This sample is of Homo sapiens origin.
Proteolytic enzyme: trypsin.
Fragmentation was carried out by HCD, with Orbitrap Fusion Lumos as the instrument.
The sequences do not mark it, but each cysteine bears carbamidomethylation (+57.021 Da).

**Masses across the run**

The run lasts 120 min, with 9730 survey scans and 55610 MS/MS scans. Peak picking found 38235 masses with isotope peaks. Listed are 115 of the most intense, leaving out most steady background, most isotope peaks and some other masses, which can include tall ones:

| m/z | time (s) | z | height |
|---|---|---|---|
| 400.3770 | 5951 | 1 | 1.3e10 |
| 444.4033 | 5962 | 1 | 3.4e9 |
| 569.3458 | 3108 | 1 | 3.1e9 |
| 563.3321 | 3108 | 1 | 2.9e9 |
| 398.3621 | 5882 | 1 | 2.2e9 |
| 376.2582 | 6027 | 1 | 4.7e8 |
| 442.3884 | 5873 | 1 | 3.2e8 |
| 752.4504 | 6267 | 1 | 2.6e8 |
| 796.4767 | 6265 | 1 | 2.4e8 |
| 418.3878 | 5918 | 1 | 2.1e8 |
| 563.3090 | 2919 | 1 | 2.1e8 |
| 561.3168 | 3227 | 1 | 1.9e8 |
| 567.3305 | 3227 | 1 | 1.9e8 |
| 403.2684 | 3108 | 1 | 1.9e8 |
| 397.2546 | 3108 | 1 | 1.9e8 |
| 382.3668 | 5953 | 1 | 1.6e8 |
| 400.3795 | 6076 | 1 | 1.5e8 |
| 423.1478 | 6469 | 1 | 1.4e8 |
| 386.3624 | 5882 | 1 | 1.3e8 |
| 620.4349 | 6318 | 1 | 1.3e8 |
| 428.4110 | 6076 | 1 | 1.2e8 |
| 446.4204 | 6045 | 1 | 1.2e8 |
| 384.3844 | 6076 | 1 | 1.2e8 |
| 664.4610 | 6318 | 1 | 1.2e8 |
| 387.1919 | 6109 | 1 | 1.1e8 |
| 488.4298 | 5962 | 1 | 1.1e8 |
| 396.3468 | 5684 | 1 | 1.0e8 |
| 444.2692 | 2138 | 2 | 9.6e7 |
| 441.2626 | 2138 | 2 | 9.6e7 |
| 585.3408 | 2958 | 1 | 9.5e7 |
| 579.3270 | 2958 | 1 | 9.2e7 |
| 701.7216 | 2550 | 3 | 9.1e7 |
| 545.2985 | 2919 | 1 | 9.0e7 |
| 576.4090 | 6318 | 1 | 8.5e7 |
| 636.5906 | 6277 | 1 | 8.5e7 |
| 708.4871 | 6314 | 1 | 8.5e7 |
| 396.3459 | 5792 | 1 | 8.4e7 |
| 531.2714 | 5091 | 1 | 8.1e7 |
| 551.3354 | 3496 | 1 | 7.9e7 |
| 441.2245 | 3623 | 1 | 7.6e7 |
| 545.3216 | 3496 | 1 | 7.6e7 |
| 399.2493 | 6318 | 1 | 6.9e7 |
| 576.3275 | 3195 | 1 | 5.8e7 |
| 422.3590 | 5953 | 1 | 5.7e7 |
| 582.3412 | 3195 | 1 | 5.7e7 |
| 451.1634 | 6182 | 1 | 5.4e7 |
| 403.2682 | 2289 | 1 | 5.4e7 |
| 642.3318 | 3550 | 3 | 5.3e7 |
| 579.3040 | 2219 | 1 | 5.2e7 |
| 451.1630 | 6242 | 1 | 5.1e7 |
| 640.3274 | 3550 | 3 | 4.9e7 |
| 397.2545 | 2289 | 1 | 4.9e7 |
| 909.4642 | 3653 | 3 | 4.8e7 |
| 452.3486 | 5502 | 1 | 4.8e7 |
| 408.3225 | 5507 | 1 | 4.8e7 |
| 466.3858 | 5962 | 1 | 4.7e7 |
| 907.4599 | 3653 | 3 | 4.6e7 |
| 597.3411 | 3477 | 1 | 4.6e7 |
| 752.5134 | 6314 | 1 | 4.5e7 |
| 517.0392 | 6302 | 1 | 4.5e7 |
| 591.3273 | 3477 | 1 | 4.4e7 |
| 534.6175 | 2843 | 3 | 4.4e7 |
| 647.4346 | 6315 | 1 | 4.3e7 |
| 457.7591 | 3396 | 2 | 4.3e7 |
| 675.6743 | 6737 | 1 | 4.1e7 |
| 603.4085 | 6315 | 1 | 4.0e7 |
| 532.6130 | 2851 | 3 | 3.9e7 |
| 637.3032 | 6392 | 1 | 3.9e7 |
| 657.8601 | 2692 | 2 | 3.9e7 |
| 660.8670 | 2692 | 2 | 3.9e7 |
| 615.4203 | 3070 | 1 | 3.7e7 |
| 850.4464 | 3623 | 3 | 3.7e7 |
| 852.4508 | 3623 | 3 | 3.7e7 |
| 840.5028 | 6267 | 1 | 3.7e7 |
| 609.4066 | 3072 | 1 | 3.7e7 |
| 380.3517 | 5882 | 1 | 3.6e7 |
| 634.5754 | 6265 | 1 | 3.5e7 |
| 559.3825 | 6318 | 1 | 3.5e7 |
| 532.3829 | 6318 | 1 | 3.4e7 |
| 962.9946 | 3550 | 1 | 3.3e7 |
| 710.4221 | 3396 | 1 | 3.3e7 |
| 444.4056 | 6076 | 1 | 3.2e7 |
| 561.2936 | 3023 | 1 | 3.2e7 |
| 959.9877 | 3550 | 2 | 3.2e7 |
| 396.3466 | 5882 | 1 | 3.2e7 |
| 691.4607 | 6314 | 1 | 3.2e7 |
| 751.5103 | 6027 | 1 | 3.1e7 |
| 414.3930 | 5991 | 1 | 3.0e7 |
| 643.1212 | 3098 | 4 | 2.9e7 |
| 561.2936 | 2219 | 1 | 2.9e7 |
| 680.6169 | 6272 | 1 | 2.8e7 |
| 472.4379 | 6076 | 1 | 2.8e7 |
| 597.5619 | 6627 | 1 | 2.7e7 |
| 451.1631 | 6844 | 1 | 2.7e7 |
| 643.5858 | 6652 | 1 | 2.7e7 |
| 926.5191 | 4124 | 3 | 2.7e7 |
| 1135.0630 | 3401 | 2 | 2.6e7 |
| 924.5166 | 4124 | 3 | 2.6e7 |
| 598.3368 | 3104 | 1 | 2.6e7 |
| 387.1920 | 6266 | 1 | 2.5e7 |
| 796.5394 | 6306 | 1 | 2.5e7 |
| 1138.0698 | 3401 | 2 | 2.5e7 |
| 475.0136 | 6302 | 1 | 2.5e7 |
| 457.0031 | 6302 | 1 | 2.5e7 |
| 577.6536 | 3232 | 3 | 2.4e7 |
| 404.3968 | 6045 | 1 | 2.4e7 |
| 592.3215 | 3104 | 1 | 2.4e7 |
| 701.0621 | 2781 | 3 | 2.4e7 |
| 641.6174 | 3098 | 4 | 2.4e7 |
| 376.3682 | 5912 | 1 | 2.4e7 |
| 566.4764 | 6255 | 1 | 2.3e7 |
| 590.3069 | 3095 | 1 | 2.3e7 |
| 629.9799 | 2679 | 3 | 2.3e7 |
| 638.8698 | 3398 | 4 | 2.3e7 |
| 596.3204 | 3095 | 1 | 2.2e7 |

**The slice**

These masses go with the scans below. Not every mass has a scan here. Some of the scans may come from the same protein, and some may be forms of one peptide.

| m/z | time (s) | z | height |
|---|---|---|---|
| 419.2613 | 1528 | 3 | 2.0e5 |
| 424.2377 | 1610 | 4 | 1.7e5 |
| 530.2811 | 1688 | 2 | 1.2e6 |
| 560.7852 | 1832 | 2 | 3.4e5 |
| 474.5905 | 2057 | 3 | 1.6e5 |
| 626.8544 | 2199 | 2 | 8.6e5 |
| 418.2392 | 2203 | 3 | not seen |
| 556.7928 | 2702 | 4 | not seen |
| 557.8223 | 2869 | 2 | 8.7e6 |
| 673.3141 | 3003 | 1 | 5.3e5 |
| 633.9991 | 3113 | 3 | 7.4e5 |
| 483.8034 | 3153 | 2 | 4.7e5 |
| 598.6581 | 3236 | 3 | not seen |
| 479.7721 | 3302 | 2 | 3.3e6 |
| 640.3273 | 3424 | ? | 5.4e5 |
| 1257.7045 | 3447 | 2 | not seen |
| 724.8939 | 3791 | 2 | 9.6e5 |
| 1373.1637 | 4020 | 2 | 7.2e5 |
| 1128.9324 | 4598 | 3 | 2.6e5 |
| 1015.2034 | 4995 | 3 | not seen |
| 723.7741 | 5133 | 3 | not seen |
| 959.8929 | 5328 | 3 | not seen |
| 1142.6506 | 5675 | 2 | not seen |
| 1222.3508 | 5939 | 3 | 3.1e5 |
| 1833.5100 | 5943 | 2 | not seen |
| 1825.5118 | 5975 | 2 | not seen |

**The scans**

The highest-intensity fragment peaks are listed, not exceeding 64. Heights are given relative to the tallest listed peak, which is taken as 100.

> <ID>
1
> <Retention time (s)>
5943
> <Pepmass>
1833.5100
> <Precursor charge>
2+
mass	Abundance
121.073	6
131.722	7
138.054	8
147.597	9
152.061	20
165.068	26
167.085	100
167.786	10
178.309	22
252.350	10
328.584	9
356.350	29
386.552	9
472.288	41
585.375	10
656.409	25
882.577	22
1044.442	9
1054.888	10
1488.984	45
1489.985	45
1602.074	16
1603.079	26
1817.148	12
Leading candidate: LTNTNISDAQEM(ox)ETVWTILPAIILVLIALPSLR as its M+1 isotope (toss-up)
Assigned peaks: 472.288 = y4; 585.375 = y5; 656.409 = y6; 882.577 = y8; 1488.984 = y14; 1489.985 = y14 M+1; 1602.074 = y15; 1603.079 = y15 M+1

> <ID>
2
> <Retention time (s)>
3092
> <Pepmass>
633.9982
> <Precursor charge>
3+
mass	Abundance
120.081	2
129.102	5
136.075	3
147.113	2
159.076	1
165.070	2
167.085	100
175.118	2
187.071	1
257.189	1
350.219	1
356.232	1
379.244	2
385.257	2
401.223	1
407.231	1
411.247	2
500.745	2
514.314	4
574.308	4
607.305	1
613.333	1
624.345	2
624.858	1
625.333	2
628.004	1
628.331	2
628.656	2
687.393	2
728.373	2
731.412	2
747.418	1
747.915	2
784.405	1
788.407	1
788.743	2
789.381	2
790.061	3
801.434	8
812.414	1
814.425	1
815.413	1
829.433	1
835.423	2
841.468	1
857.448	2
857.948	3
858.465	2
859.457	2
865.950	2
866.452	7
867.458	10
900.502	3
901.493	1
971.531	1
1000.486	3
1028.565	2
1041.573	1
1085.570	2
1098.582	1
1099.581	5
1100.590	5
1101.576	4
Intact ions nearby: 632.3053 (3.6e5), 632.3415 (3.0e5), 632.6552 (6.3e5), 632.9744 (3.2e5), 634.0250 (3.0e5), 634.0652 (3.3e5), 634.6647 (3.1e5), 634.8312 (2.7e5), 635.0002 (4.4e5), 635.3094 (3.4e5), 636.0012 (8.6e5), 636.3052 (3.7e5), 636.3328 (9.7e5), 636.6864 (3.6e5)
Leading candidate: WAILDGTDQMWLPVVR (toss-up)
Assigned peaks: 175.118 = y1; 356.232 = y3-NH3; 857.448 = y15 2+; 857.948 = y15 2+ M+1; 900.502 = y7; 1028.565 = y8

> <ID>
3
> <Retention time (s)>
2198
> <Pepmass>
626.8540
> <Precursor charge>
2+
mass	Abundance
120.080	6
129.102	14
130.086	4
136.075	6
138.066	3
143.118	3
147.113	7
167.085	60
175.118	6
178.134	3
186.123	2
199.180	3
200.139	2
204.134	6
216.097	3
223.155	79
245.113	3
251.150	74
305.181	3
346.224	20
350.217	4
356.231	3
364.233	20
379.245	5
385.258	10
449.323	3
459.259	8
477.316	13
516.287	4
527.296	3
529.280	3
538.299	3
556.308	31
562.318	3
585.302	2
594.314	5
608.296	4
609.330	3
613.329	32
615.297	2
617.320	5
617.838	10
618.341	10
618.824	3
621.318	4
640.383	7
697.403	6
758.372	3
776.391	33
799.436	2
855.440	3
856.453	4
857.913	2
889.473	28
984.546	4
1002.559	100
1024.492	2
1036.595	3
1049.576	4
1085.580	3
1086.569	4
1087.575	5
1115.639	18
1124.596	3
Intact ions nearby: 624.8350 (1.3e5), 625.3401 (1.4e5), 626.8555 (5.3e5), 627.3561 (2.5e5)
Leading candidate: HILLYGPPGTGK (toss-up); HLLLYGPPGTGK (toss-up)
Assigned peaks (first sequence): 129.102 = y1-H2O; 130.086 = y1-NH3; 136.075 = immonium Y; 147.113 = y1; 186.123 = y2-H2O; 204.134 = y2; 216.097 = int GTG; 223.155 = a2; 251.150 = b2; 305.181 = y3; 346.224 = b3-H2O; 364.233 = b3; 449.323 = a4; 459.259 = y5; 477.316 = b4; 516.287 = b10-H2O 2+; 538.299 = y6-H2O; 556.308 = y6; 613.329 = y7; 618.341 = p-NH3 2+; 640.383 = b5; 697.403 = b6; 776.391 = y8; 889.473 = y9; 984.546 = y10-H2O; 1002.559 = y10; 1049.576 = b10; 1115.639 = y11

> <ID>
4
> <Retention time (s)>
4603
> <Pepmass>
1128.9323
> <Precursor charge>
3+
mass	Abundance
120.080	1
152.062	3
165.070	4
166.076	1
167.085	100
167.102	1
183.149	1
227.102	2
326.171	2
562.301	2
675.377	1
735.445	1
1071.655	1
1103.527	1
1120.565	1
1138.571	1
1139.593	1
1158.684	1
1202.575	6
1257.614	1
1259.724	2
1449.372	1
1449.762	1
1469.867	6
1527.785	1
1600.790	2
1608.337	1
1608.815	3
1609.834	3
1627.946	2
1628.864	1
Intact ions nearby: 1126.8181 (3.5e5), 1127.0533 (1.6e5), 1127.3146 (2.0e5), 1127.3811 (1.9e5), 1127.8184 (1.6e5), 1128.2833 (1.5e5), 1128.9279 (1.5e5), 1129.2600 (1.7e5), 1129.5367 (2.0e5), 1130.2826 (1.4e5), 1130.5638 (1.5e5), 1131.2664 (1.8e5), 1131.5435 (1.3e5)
Leading candidate: LGM(ox)APFHFWVPEVTQGTPLTSGLLLLTWQK as its M+1 isotope (very likely)
Assigned peaks: 120.080 = immonium F; 562.301 = y4; 675.377 = y5; 735.445 = y13 2+; 1071.655 = y9; 1103.527 = b9; 1158.684 = y10; 1202.575 = b10; 1259.724 = y11; 1449.762 = y25 2+; 1469.867 = y13; 1627.946 = y15

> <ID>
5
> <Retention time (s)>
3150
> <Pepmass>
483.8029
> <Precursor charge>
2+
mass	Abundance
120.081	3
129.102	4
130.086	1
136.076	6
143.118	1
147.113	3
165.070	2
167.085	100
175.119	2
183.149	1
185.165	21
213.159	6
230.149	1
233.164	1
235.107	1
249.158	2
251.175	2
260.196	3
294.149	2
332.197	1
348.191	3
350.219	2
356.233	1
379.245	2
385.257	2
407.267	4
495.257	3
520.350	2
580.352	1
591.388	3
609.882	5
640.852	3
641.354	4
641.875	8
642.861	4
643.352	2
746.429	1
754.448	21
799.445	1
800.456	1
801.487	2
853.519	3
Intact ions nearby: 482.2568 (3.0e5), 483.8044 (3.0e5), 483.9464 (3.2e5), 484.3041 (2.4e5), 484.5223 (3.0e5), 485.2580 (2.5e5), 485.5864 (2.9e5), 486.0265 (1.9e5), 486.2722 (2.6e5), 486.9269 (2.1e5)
Leading candidate: LVYAIFLK (near certain)
Assigned peaks: 120.081 = immonium F; 129.102 = y1-H2O; 130.086 = y1-NH3; 136.076 = immonium Y; 147.113 = y1; 185.165 = a2; 213.159 = b2; 260.196 = y2; 332.197 = int AIF; 348.191 = int YAI; 407.267 = y3; 495.257 = int YAIF; 520.350 = y4; 591.388 = y5; 754.448 = y6; 853.519 = y7

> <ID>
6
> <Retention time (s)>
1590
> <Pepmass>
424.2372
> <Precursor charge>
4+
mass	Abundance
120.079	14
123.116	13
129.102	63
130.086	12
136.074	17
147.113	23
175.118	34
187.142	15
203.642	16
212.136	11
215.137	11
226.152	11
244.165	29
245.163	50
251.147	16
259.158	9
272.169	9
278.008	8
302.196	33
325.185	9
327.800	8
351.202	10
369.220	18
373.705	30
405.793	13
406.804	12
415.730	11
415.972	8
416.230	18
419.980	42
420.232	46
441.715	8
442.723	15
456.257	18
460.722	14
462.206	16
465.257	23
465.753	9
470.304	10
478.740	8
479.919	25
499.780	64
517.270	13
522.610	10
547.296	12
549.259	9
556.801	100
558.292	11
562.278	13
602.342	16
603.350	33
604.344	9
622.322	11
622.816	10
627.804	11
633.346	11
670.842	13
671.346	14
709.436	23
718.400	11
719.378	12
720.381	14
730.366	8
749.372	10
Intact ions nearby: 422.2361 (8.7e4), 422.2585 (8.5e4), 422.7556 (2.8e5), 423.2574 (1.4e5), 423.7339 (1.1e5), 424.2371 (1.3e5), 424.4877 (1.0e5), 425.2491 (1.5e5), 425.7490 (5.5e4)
Leading candidate: KKPPMNSMR(me2)GGLPPR (likely)
Assigned peaks: 129.102 = b2 2+; 175.118 = y1; 226.152 = b4 2+; 272.169 = y2; 325.185 = int GGLP; 369.220 = y3; 419.980 = p-NH3 4+; 420.232 = p-NH3 4+ M+1; 456.257 = y8 2+; 479.919 = y13 3+; 499.780 = y9 2+; 522.610 = y14 3+; 556.801 = y10 2+; 622.322 = y11 2+; 670.842 = y12 2+; 671.346 = y12 2+ M+1; 719.378 = y13 2+

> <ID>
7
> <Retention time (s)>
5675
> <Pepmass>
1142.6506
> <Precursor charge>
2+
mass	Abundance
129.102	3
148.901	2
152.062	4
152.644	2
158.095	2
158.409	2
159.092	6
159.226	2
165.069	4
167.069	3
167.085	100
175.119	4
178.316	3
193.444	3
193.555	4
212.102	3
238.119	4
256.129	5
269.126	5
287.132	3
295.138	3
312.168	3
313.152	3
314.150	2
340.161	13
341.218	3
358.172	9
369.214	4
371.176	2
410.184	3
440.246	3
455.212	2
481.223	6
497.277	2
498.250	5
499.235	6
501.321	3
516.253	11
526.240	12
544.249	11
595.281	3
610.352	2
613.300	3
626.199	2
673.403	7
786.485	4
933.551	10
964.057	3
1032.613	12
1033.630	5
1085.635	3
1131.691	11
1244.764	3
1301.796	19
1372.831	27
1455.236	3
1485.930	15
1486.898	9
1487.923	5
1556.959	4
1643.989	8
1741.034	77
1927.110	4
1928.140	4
Leading candidate: GAGTAWPSAIAGLVVFLTANVLR (very likely)
Assigned peaks: 158.095 = a3; 159.092 = immonium W; 175.119 = y1; 238.119 = int PSA-H2O; 256.129 = int PSA; 269.126 = b4-H2O; 287.132 = b4; 340.161 = b5-H2O; 341.218 = int AGLV; 358.172 = b5; 369.214 = int PSAI; 501.321 = y4; 516.253 = a6; 526.240 = b6-H2O; 544.249 = b6; 673.403 = y6; 786.485 = y7; 933.551 = y8; 964.057 = y18 2+; 1032.613 = y9; 1131.691 = y10; 1244.764 = y11; 1301.796 = y12; 1372.831 = y13; 1485.930 = y14; 1556.959 = y15; 1643.989 = y16; 1741.034 = y17; 1927.110 = y18

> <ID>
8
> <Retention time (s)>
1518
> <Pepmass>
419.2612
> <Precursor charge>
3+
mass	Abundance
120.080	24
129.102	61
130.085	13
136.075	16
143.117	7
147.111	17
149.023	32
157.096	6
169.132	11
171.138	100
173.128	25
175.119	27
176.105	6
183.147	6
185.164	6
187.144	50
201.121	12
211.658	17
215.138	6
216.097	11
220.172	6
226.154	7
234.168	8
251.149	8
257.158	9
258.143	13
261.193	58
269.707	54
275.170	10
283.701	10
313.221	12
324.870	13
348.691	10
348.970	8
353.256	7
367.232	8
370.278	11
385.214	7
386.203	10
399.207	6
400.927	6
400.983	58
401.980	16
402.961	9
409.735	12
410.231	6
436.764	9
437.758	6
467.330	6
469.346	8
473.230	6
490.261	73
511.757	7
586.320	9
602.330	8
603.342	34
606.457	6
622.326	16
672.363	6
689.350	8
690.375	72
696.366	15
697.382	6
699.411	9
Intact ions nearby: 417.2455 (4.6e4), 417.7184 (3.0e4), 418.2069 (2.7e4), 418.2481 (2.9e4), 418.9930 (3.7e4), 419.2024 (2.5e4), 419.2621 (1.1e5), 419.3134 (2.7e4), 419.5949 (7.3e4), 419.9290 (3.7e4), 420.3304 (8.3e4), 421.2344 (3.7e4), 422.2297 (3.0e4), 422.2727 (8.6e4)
Leading candidate: KKLPVSLSQQK (near certain)
Assigned peaks: 129.102 = b2 2+; 130.085 = y1-NH3; 147.111 = y1; 234.168 = b4 2+; 257.158 = y2-H2O; 258.143 = y2-NH3; 275.170 = y2; 283.701 = b5 2+; 353.256 = b3-NH3; 370.278 = b3; 385.214 = y3-H2O; 386.203 = y3-NH3; 467.330 = b4; 473.230 = y4-NH3; 490.261 = y4; 586.320 = y5-NH3; 603.342 = y5; 672.363 = y6-H2O; 690.375 = y6

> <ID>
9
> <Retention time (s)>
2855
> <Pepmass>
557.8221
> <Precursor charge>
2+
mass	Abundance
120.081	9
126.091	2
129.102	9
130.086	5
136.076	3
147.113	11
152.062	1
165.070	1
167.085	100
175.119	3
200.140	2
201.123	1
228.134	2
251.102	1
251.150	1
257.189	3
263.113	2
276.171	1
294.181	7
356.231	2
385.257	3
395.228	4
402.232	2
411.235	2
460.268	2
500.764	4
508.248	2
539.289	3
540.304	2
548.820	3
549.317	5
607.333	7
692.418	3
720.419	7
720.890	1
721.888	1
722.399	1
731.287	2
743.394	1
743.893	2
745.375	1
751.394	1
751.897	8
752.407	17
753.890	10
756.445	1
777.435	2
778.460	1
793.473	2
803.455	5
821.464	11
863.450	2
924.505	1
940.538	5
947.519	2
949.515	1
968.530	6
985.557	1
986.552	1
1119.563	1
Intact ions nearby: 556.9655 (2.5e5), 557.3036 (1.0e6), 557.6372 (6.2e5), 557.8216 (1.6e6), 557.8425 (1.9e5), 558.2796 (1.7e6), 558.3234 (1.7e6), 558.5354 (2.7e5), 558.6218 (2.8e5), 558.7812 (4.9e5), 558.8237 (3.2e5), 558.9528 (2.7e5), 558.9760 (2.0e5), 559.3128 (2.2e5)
Leading candidate: RGFVFITFK (near certain)
Assigned peaks: 120.081 = immonium F; 129.102 = y1-H2O; 130.086 = y1-NH3; 147.113 = y1; 276.171 = y2-H2O; 294.181 = y2; 395.228 = y3; 402.232 = b7-H2O 2+; 411.235 = b7 2+; 460.268 = b4; 548.820 = p-H2O 2+; 607.333 = b5; 692.418 = a6; 720.419 = b6; 793.473 = a7; 803.455 = b7-H2O; 821.464 = b7; 940.538 = a8; 968.530 = b8

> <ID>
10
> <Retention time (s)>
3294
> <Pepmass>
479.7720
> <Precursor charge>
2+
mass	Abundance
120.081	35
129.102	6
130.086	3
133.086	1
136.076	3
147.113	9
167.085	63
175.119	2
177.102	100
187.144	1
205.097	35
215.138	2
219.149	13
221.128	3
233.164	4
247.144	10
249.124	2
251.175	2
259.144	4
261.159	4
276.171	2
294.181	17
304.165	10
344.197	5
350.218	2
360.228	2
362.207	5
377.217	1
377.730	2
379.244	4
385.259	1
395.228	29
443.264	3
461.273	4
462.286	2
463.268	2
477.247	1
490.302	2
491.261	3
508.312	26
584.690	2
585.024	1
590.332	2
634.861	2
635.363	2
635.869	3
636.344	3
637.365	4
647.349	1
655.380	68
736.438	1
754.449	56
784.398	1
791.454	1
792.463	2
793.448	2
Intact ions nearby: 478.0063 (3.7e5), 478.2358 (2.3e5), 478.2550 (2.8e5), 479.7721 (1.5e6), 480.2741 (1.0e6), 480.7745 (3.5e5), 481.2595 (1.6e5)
Compared with scan 9, the neutral mass is about 156.10 Da lighter. Shared peaks include that scan's y1, y2 and y3. Moved by the same mass: that scan's b4 to 304.165 (b3 here).
Leading candidate: GFVFITFK (near certain)
Assigned peaks: 120.081 = immonium F; 129.102 = y1-H2O; 130.086 = y1-NH3; 147.113 = y1; 177.102 = a2; 187.144 = int IT-CO; 205.097 = b2; 215.138 = int IT; 219.149 = int FV-CO; 221.128 = int TF-CO; 233.164 = int FI-CO; 247.144 = int FV; 249.124 = int TF; 261.159 = int FI; 276.171 = a3; 294.181 = y2; 304.165 = b3; 344.197 = int FIT-H2O; 360.228 = int VFI; 362.207 = int FIT; 377.217 = y3-H2O; 377.730 = y6 2+; 395.228 = y3; 461.273 = int VFIT; 490.302 = y4-H2O; 508.312 = y4; 637.365 = y5-H2O; 647.349 = b6-H2O; 655.380 = y5; 736.438 = y6-H2O; 754.449 = y6

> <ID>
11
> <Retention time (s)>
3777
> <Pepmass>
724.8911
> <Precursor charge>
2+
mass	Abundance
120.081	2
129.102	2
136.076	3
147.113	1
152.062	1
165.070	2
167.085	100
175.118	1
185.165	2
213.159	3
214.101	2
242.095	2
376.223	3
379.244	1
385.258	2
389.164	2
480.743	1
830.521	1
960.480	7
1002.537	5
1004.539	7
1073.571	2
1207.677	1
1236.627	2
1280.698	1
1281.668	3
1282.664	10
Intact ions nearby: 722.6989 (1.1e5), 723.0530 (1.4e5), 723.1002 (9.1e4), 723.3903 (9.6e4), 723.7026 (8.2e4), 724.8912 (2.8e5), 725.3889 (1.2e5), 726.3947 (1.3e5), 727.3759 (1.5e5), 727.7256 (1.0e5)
Leading candidate: VLYLPSFFTYAK (very likely)
Assigned peaks: 120.081 = immonium F; 129.102 = y1-H2O; 136.076 = immonium Y; 147.113 = y1; 185.165 = a2; 213.159 = b2; 376.223 = b3; 480.743 = y8 2+; 960.480 = y8; 1073.571 = y9; 1236.627 = y10

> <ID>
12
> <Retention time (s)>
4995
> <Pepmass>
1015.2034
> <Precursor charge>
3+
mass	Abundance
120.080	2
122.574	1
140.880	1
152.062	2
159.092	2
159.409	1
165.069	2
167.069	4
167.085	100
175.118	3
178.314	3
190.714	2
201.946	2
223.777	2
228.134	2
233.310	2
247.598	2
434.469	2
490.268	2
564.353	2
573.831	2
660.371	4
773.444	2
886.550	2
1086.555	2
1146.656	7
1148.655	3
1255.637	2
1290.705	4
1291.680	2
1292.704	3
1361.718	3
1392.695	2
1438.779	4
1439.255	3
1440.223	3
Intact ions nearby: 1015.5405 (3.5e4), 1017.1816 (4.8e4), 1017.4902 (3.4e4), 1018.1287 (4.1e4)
Leading candidate: STAEAFQIVLSHLLGDAGSPYLIGLISDR (very likely)
Assigned peaks: 120.080 = immonium F; 175.118 = y1; 490.268 = y4; 573.831 = y10 2+; 660.371 = y6; 773.444 = y7; 886.550 = y8; 1146.656 = y10; 1290.705 = y12; 1292.704 = y24 2+; 1361.718 = y13

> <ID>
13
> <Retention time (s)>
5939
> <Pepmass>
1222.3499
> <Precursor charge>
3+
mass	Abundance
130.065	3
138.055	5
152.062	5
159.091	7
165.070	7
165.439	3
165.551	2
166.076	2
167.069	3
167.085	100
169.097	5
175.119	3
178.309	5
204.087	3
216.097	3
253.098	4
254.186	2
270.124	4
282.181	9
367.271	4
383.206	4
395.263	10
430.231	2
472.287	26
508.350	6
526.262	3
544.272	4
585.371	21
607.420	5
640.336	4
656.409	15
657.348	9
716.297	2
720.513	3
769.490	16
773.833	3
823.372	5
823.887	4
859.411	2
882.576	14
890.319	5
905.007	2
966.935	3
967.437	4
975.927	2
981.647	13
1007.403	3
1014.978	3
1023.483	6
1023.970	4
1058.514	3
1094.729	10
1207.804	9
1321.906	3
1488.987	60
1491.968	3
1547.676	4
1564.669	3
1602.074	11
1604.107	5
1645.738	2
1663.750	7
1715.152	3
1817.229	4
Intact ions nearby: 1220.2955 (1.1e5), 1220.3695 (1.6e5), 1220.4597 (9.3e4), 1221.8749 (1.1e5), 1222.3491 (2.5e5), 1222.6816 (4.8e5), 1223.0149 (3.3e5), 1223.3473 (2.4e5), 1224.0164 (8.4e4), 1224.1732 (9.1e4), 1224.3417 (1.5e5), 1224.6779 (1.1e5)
Leading candidate: LTNTNISDAQEM(ox)ETVWTILPAIILVLIALPSLR (near certain)
Assigned peaks: 159.091 = immonium W; 169.097 = int PA; 175.119 = y1; 216.097 = int TN; 282.181 = int LPA; 395.263 = int ILPA; 430.231 = b4; 472.287 = y4; 508.350 = int PAIIL; 526.262 = b5-H2O; 544.272 = b5; 585.371 = y5; 607.420 = int PAIILV; 640.336 = b6-NH3; 656.409 = y6; 657.348 = b6; 769.490 = y7; 859.411 = b8; 882.576 = y8; 981.647 = y9; 1058.514 = b10; 1094.729 = y10; 1207.804 = y11; 1488.987 = y14; 1564.669 = b14; 1602.074 = y15; 1645.738 = b15-H2O; 1663.750 = b15; 1715.152 = y16

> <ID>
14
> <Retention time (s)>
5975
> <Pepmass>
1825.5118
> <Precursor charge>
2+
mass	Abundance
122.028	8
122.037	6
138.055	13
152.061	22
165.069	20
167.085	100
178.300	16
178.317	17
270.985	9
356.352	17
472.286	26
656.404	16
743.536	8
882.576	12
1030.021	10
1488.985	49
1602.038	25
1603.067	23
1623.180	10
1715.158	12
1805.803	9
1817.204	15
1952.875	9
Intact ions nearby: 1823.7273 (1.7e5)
Leading candidate: LTNTNISDAQEMETVWTILPAIILVLIALPSLR as its M+1 isotope (toss-up); LTNTN(deam)ISDAQEMETVWTILPAIILVLIALPSLR (long shot); LTN(deam)TNISDAQEMETVWTILPAIILVLIALPSLR (long shot)
Assigned peaks (first sequence): 472.286 = y4; 656.404 = y6; 882.576 = y8; 1488.985 = y14; 1715.158 = y16

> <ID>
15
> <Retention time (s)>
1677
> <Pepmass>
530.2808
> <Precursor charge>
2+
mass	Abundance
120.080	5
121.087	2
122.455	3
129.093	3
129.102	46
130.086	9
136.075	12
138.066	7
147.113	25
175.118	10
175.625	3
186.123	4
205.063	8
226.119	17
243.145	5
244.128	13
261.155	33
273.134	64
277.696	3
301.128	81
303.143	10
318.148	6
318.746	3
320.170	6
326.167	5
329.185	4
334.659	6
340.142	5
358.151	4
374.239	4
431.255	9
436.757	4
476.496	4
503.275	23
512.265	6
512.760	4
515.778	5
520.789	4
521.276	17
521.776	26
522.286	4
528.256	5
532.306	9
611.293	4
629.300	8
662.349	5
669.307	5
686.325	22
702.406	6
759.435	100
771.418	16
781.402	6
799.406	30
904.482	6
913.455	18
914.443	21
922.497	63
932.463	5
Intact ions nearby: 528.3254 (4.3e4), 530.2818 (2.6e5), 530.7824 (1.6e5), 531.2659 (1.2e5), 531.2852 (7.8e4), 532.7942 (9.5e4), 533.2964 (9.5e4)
Leading candidate: HYGGLTGLNK (near certain)
Assigned peaks: 129.102 = y1-H2O; 130.086 = y1-NH3; 136.075 = immonium Y; 147.113 = y1; 243.145 = y2-H2O; 244.128 = y2-NH3; 261.155 = y2; 273.134 = a2; 301.128 = b2; 334.659 = b7-H2O 2+; 340.142 = b3-H2O; 358.151 = b3; 374.239 = y3; 431.255 = y4; 521.276 = p-H2O 2+; 528.256 = b5; 532.306 = y5; 611.293 = b6-H2O; 629.300 = b6; 686.325 = b7; 702.406 = y7; 759.435 = y8; 771.418 = a8; 781.402 = b8-H2O; 799.406 = b8; 904.482 = y9-H2O; 913.455 = b9; 922.497 = y9

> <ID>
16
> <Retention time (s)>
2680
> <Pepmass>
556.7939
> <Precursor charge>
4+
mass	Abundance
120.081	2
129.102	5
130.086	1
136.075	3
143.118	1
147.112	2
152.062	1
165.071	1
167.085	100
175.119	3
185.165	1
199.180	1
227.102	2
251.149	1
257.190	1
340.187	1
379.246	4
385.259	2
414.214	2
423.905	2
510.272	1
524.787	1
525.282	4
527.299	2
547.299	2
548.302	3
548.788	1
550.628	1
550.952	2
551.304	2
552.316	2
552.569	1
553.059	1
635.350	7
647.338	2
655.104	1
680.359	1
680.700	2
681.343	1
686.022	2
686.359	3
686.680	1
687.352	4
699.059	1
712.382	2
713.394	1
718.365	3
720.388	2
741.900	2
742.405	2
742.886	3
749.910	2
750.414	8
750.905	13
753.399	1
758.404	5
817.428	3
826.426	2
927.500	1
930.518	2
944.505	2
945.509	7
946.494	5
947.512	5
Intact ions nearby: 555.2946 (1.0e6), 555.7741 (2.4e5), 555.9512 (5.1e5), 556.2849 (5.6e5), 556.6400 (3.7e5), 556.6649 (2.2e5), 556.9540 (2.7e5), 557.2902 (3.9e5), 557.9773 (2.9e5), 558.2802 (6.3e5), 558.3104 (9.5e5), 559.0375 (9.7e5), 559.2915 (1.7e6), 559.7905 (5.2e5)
Leading candidate: IHYIGQNEPELLVAHAYTR (very likely)
Assigned peaks: 136.075 = immonium Y; 175.119 = y1; 251.149 = b2; 414.214 = b3; 423.905 = y11 3+; 510.272 = y4; 527.299 = b4; 635.350 = y11 2+; 647.338 = y5; 712.382 = b6; 718.365 = y6; 817.428 = y7; 826.426 = b7; 930.518 = y8

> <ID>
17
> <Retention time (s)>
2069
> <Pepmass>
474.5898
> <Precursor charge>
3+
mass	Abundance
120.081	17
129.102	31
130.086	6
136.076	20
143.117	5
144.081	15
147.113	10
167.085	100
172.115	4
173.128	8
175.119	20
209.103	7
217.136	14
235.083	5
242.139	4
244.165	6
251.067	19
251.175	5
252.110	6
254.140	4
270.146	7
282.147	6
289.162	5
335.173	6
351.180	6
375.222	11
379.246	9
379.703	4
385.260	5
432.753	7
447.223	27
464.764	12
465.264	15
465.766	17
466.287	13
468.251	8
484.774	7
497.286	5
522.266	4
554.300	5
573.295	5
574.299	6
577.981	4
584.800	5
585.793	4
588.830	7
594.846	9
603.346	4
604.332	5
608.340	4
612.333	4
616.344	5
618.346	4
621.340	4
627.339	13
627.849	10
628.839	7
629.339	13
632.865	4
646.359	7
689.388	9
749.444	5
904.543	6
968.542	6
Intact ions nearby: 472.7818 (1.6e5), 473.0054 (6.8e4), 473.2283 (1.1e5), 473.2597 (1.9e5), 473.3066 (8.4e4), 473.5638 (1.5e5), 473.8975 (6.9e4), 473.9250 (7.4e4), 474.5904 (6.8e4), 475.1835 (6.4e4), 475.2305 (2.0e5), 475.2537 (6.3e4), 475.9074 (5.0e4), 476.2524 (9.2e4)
Leading candidate: MLAHPLHVISM(ox)R as its M+1 isotope (likely)
Assigned peaks: 175.119 = y1; 217.136 = a2; 379.703 = y6 2+; 468.251 = p-H2O 3+; 484.774 = y8 2+; 522.266 = y4; 588.830 = y10 2+; 621.340 = y5; 904.543 = y8-CH4SO; 968.542 = y8

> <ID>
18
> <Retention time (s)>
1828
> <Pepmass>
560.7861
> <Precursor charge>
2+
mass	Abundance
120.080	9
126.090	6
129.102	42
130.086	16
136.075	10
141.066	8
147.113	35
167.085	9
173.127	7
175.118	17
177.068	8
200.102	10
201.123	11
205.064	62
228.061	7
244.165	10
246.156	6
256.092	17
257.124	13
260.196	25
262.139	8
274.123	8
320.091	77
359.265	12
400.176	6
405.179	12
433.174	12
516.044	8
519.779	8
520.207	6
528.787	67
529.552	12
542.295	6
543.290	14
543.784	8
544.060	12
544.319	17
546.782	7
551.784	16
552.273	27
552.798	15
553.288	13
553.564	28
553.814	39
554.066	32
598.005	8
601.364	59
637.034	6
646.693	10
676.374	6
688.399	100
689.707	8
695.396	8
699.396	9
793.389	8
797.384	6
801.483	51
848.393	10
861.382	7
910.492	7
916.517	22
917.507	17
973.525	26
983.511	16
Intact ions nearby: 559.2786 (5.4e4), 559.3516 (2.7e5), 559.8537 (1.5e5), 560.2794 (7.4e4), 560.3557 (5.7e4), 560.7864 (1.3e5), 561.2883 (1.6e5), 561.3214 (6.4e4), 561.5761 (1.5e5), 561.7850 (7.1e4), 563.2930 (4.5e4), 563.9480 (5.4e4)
Leading candidate: M(ox)GDLSGGQVLK (near certain)
Assigned peaks: 129.102 = y1-H2O; 130.086 = y1-NH3; 141.066 = b2-CH4SO; 147.113 = y1; 173.127 = int LS-CO; 177.068 = a2; 201.123 = int LS; 205.064 = b2; 256.092 = b3-CH4SO; 260.196 = y2; 320.091 = b3; 359.265 = y3; 405.179 = a4; 433.174 = b4; 520.207 = b5; 528.787 = p-CH4SO 2+; 551.784 = p-H2O 2+; 552.273 = p-NH3 2+; 601.364 = y6; 688.399 = y7; 797.384 = b9-CH4SO; 801.483 = y8; 861.382 = b9; 916.517 = y9; 973.525 = y10

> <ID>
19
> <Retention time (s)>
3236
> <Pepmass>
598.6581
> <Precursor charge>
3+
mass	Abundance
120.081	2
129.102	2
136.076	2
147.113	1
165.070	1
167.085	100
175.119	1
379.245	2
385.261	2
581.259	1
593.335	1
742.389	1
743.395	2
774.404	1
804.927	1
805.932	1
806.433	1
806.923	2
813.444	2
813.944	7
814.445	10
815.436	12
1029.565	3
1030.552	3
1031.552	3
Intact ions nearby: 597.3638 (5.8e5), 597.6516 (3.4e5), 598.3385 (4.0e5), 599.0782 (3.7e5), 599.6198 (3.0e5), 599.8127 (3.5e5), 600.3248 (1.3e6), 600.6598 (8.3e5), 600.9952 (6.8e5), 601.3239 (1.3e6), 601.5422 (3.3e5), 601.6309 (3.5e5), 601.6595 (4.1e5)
Leading candidate: KGAAPTPPGKTGPSAAQAGK as its M+2 isotope (long shot); KGAAPTPPGKTGPSAAQ(deam)AGK as its M+1 isotope (long shot)
Assigned peaks (first sequence): 120.081 = b3-H2O 2+; 129.102 = y1-H2O; 147.113 = y1; 814.445 = b19-H2O 2+

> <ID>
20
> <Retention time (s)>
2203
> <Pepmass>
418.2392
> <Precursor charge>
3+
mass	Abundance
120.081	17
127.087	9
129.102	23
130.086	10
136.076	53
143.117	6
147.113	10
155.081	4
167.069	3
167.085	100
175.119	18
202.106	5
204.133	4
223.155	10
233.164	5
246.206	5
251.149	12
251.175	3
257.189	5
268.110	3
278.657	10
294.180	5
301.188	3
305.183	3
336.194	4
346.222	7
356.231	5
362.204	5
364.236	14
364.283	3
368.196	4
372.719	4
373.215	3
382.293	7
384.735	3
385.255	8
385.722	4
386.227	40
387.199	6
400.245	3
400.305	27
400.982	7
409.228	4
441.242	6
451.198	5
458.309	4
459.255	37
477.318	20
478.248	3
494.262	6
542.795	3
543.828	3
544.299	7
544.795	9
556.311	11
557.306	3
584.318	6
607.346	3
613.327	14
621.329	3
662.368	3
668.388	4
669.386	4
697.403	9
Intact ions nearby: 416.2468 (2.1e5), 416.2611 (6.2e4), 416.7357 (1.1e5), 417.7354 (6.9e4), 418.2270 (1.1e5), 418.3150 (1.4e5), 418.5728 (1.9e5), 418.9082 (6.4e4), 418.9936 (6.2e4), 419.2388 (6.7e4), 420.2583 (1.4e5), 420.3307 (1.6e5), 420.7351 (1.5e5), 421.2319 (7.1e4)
Leading candidate: HILLYGPPGTGK (toss-up); HLLLYGPPGTGK (toss-up)
Assigned peaks (first sequence): 129.102 = y1-H2O; 130.086 = y1-NH3; 136.076 = immonium Y; 147.113 = y1; 204.133 = y2; 223.155 = a2; 251.149 = b2; 278.657 = y6 2+; 305.183 = y3; 346.222 = b3-H2O; 362.204 = y4; 364.236 = b3; 441.242 = y5-H2O; 459.255 = y5; 477.318 = b4; 544.795 = b11-H2O 2+; 556.311 = y6; 613.327 = y7; 697.403 = b6

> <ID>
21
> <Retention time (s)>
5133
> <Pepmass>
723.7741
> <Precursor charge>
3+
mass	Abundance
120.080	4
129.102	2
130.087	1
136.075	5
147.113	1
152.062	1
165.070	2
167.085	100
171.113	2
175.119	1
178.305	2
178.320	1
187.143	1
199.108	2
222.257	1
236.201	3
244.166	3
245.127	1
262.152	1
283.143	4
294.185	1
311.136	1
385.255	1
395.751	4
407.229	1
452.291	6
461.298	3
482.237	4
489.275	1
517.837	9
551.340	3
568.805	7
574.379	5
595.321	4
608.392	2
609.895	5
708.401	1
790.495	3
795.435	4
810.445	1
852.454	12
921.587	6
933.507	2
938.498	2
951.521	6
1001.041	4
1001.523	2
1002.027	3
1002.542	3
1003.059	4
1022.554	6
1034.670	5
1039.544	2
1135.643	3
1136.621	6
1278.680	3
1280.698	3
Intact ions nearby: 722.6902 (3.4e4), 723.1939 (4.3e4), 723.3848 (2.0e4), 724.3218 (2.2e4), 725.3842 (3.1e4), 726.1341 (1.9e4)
Leading candidate: RAPVLALSLLLAVGSLIGYSR (near certain)
Assigned peaks: 136.075 = immonium Y; 175.119 = y1; 245.127 = y2-NH3; 262.152 = y2; 395.751 = b8-H2O 2+; 452.291 = b9-H2O 2+; 461.298 = b9 2+; 482.237 = y4; 517.837 = b10 2+; 574.379 = b11 2+; 595.321 = y5; 608.392 = b6; 609.895 = b12 2+; 708.401 = y6; 790.495 = b8-H2O; 795.435 = y7; 852.454 = y8; 921.587 = b9; 933.507 = y9-H2O; 951.521 = y9; 1022.554 = y10; 1034.670 = b10; 1135.643 = y11

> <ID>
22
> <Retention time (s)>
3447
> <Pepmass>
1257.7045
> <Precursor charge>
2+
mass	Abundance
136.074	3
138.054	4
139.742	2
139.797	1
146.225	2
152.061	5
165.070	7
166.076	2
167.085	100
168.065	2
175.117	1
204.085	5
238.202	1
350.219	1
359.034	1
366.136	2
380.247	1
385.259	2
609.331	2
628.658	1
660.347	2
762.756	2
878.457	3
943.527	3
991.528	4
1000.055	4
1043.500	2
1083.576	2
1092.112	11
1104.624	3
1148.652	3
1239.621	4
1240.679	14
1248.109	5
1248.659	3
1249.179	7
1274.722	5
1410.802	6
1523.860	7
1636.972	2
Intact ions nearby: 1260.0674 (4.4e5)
Leading candidate: FALPSPQHILGLPVGQHIYLSAR (very likely)
Assigned peaks: 136.074 = immonium Y; 175.117 = y1; 609.331 = y5; 660.347 = int PSPQHI; 878.457 = b8; 991.528 = b9; 1000.055 = y18 2+; 1083.576 = y20-NH3 2+; 1092.112 = y20 2+; 1104.624 = b10; 1148.652 = y21 2+; 1240.679 = y11; 1249.179 = p-NH3 2+; 1274.722 = b12; 1410.802 = y13; 1523.860 = y14; 1636.972 = y15

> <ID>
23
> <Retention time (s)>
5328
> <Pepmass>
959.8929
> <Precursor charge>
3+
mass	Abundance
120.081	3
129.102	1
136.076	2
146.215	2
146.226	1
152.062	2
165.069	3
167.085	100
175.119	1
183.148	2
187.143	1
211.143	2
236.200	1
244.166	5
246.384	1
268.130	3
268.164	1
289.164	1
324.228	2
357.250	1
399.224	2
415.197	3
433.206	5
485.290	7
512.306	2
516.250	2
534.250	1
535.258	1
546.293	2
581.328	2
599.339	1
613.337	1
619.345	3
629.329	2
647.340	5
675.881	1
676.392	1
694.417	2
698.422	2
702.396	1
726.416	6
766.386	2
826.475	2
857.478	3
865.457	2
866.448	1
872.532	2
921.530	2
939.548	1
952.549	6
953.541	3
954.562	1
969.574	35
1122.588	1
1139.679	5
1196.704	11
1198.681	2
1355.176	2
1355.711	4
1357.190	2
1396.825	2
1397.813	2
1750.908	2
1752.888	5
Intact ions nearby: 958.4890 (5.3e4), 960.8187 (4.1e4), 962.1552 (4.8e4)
Leading candidate: LTW(diox)LTPLIPSTLLSLGGLPPLTGFLPK (toss-up)
Assigned peaks: 120.081 = immonium F; 129.102 = y1-H2O; 187.143 = a2; 244.166 = y2; 268.164 = int GLP; 324.228 = int PLI; 357.250 = y3; 399.224 = int IPST; 415.197 = b3-H2O; 433.206 = b3; 485.290 = y9 2+; 512.306 = int PSTLL; 546.293 = b4; 599.339 = int PSTLLS; 613.337 = int PPLTGF; 619.345 = a5; 629.329 = b5-H2O; 647.340 = b5; 857.478 = b7; 872.532 = y8; 952.549 = b8-H2O; 954.562 = y19 2+; 969.574 = y9; 1139.679 = y11; 1196.704 = y12; 1396.825 = y14

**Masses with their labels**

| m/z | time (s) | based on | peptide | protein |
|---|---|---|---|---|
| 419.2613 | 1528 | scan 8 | KKLPVSLSQQK | PEX16 |
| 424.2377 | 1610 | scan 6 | KKPPMNSMR(me2)GGLPPR (uncertain) | EWSR1, if the peptide is right |
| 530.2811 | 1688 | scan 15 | HYGGLTGLNK | PGAM2 (or a close relative) |
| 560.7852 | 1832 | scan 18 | M(ox)GDLSGGQVLK | HMOX2 |
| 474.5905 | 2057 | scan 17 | MLAHPLHVISM(ox)R as its M+1 isotope (uncertain) | MTCH1, if the peptide is right |
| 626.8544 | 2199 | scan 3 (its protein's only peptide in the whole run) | HILLYGPPGTGK (I or L uncertain) | ATAD3B (or a close relative) (rests on one peptide) |
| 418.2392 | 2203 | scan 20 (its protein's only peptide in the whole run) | HILLYGPPGTGK (I or L uncertain) | ATAD3B (or a close relative) (rests on one peptide) |
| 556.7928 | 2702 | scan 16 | IHYIGQNEPELLVAHAYTR | HMOX2 |
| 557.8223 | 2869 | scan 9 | RGFVFITFK | HNRNPAB |
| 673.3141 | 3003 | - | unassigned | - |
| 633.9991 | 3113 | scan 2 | WAILDGTDQMWLPVVR (only a guess) | PGAM2, if the peptide is right |
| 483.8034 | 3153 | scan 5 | LVYAIFLK | FUCA2 |
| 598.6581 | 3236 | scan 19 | KGAAPTPPGKTGPSAAQAGK as its M+2 isotope (only a guess) | TCOF1, if the peptide is right |
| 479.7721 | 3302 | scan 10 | GFVFITFK | HNRNPAB |
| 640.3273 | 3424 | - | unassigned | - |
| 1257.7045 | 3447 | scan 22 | FALPSPQHILGLPVGQHIYLSAR | CYB5R3 |
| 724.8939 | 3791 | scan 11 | VLYLPSFFTYAK | MTCH1 |
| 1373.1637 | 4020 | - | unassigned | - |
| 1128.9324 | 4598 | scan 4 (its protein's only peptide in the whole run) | LGM(ox)APFHFWVPEVTQGTPLTSGLLLLTWQK as its M+1 isotope | MT-ND2 (rests on one peptide) |
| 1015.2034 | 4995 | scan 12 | STAEAFQIVLSHLLGDAGSPYLIGLISDR | SPNS1 |
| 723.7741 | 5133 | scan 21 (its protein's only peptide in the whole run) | RAPVLALSLLLAVGSLIGYSR | SLC37A3 (rests on one peptide) |
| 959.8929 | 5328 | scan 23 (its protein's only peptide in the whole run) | LTW(diox)LTPLIPSTLLSLGGLPPLTGFLPK (only a guess) | MT-ND2, if the peptide is right (rests on one peptide) |
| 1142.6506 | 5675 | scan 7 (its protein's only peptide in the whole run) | GAGTAWPSAIAGLVVFLTANVLR | ABCD1 (rests on one peptide) |
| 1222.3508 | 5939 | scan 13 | LTNTNISDAQEM(ox)ETVWTILPAIILVLIALPSLR | MT-CO2 |
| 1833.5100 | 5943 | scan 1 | LTNTNISDAQEM(ox)ETVWTILPAIILVLIALPSLR as its M+1 isotope (only a guess) | MT-CO2, if the peptide is right |
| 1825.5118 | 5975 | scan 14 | LTNTNISDAQEMETVWTILPAIILVLIALPSLR as its M+1 isotope (only a guess) | MT-CO2, if the peptide is right |

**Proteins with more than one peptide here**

- Scans 9 and 10: 2 peptides of Heterogeneous nuclear ribonucleoprotein A/B (HNRNPAB, Q99729). These scans cover residues 195-203 of its 332 residues.
- Scans 16 and 18: 2 peptides of Heme oxygenase 2 (HMOX2, P30519). These scans cover residues 138-156 and 158-168 of its 316 residues.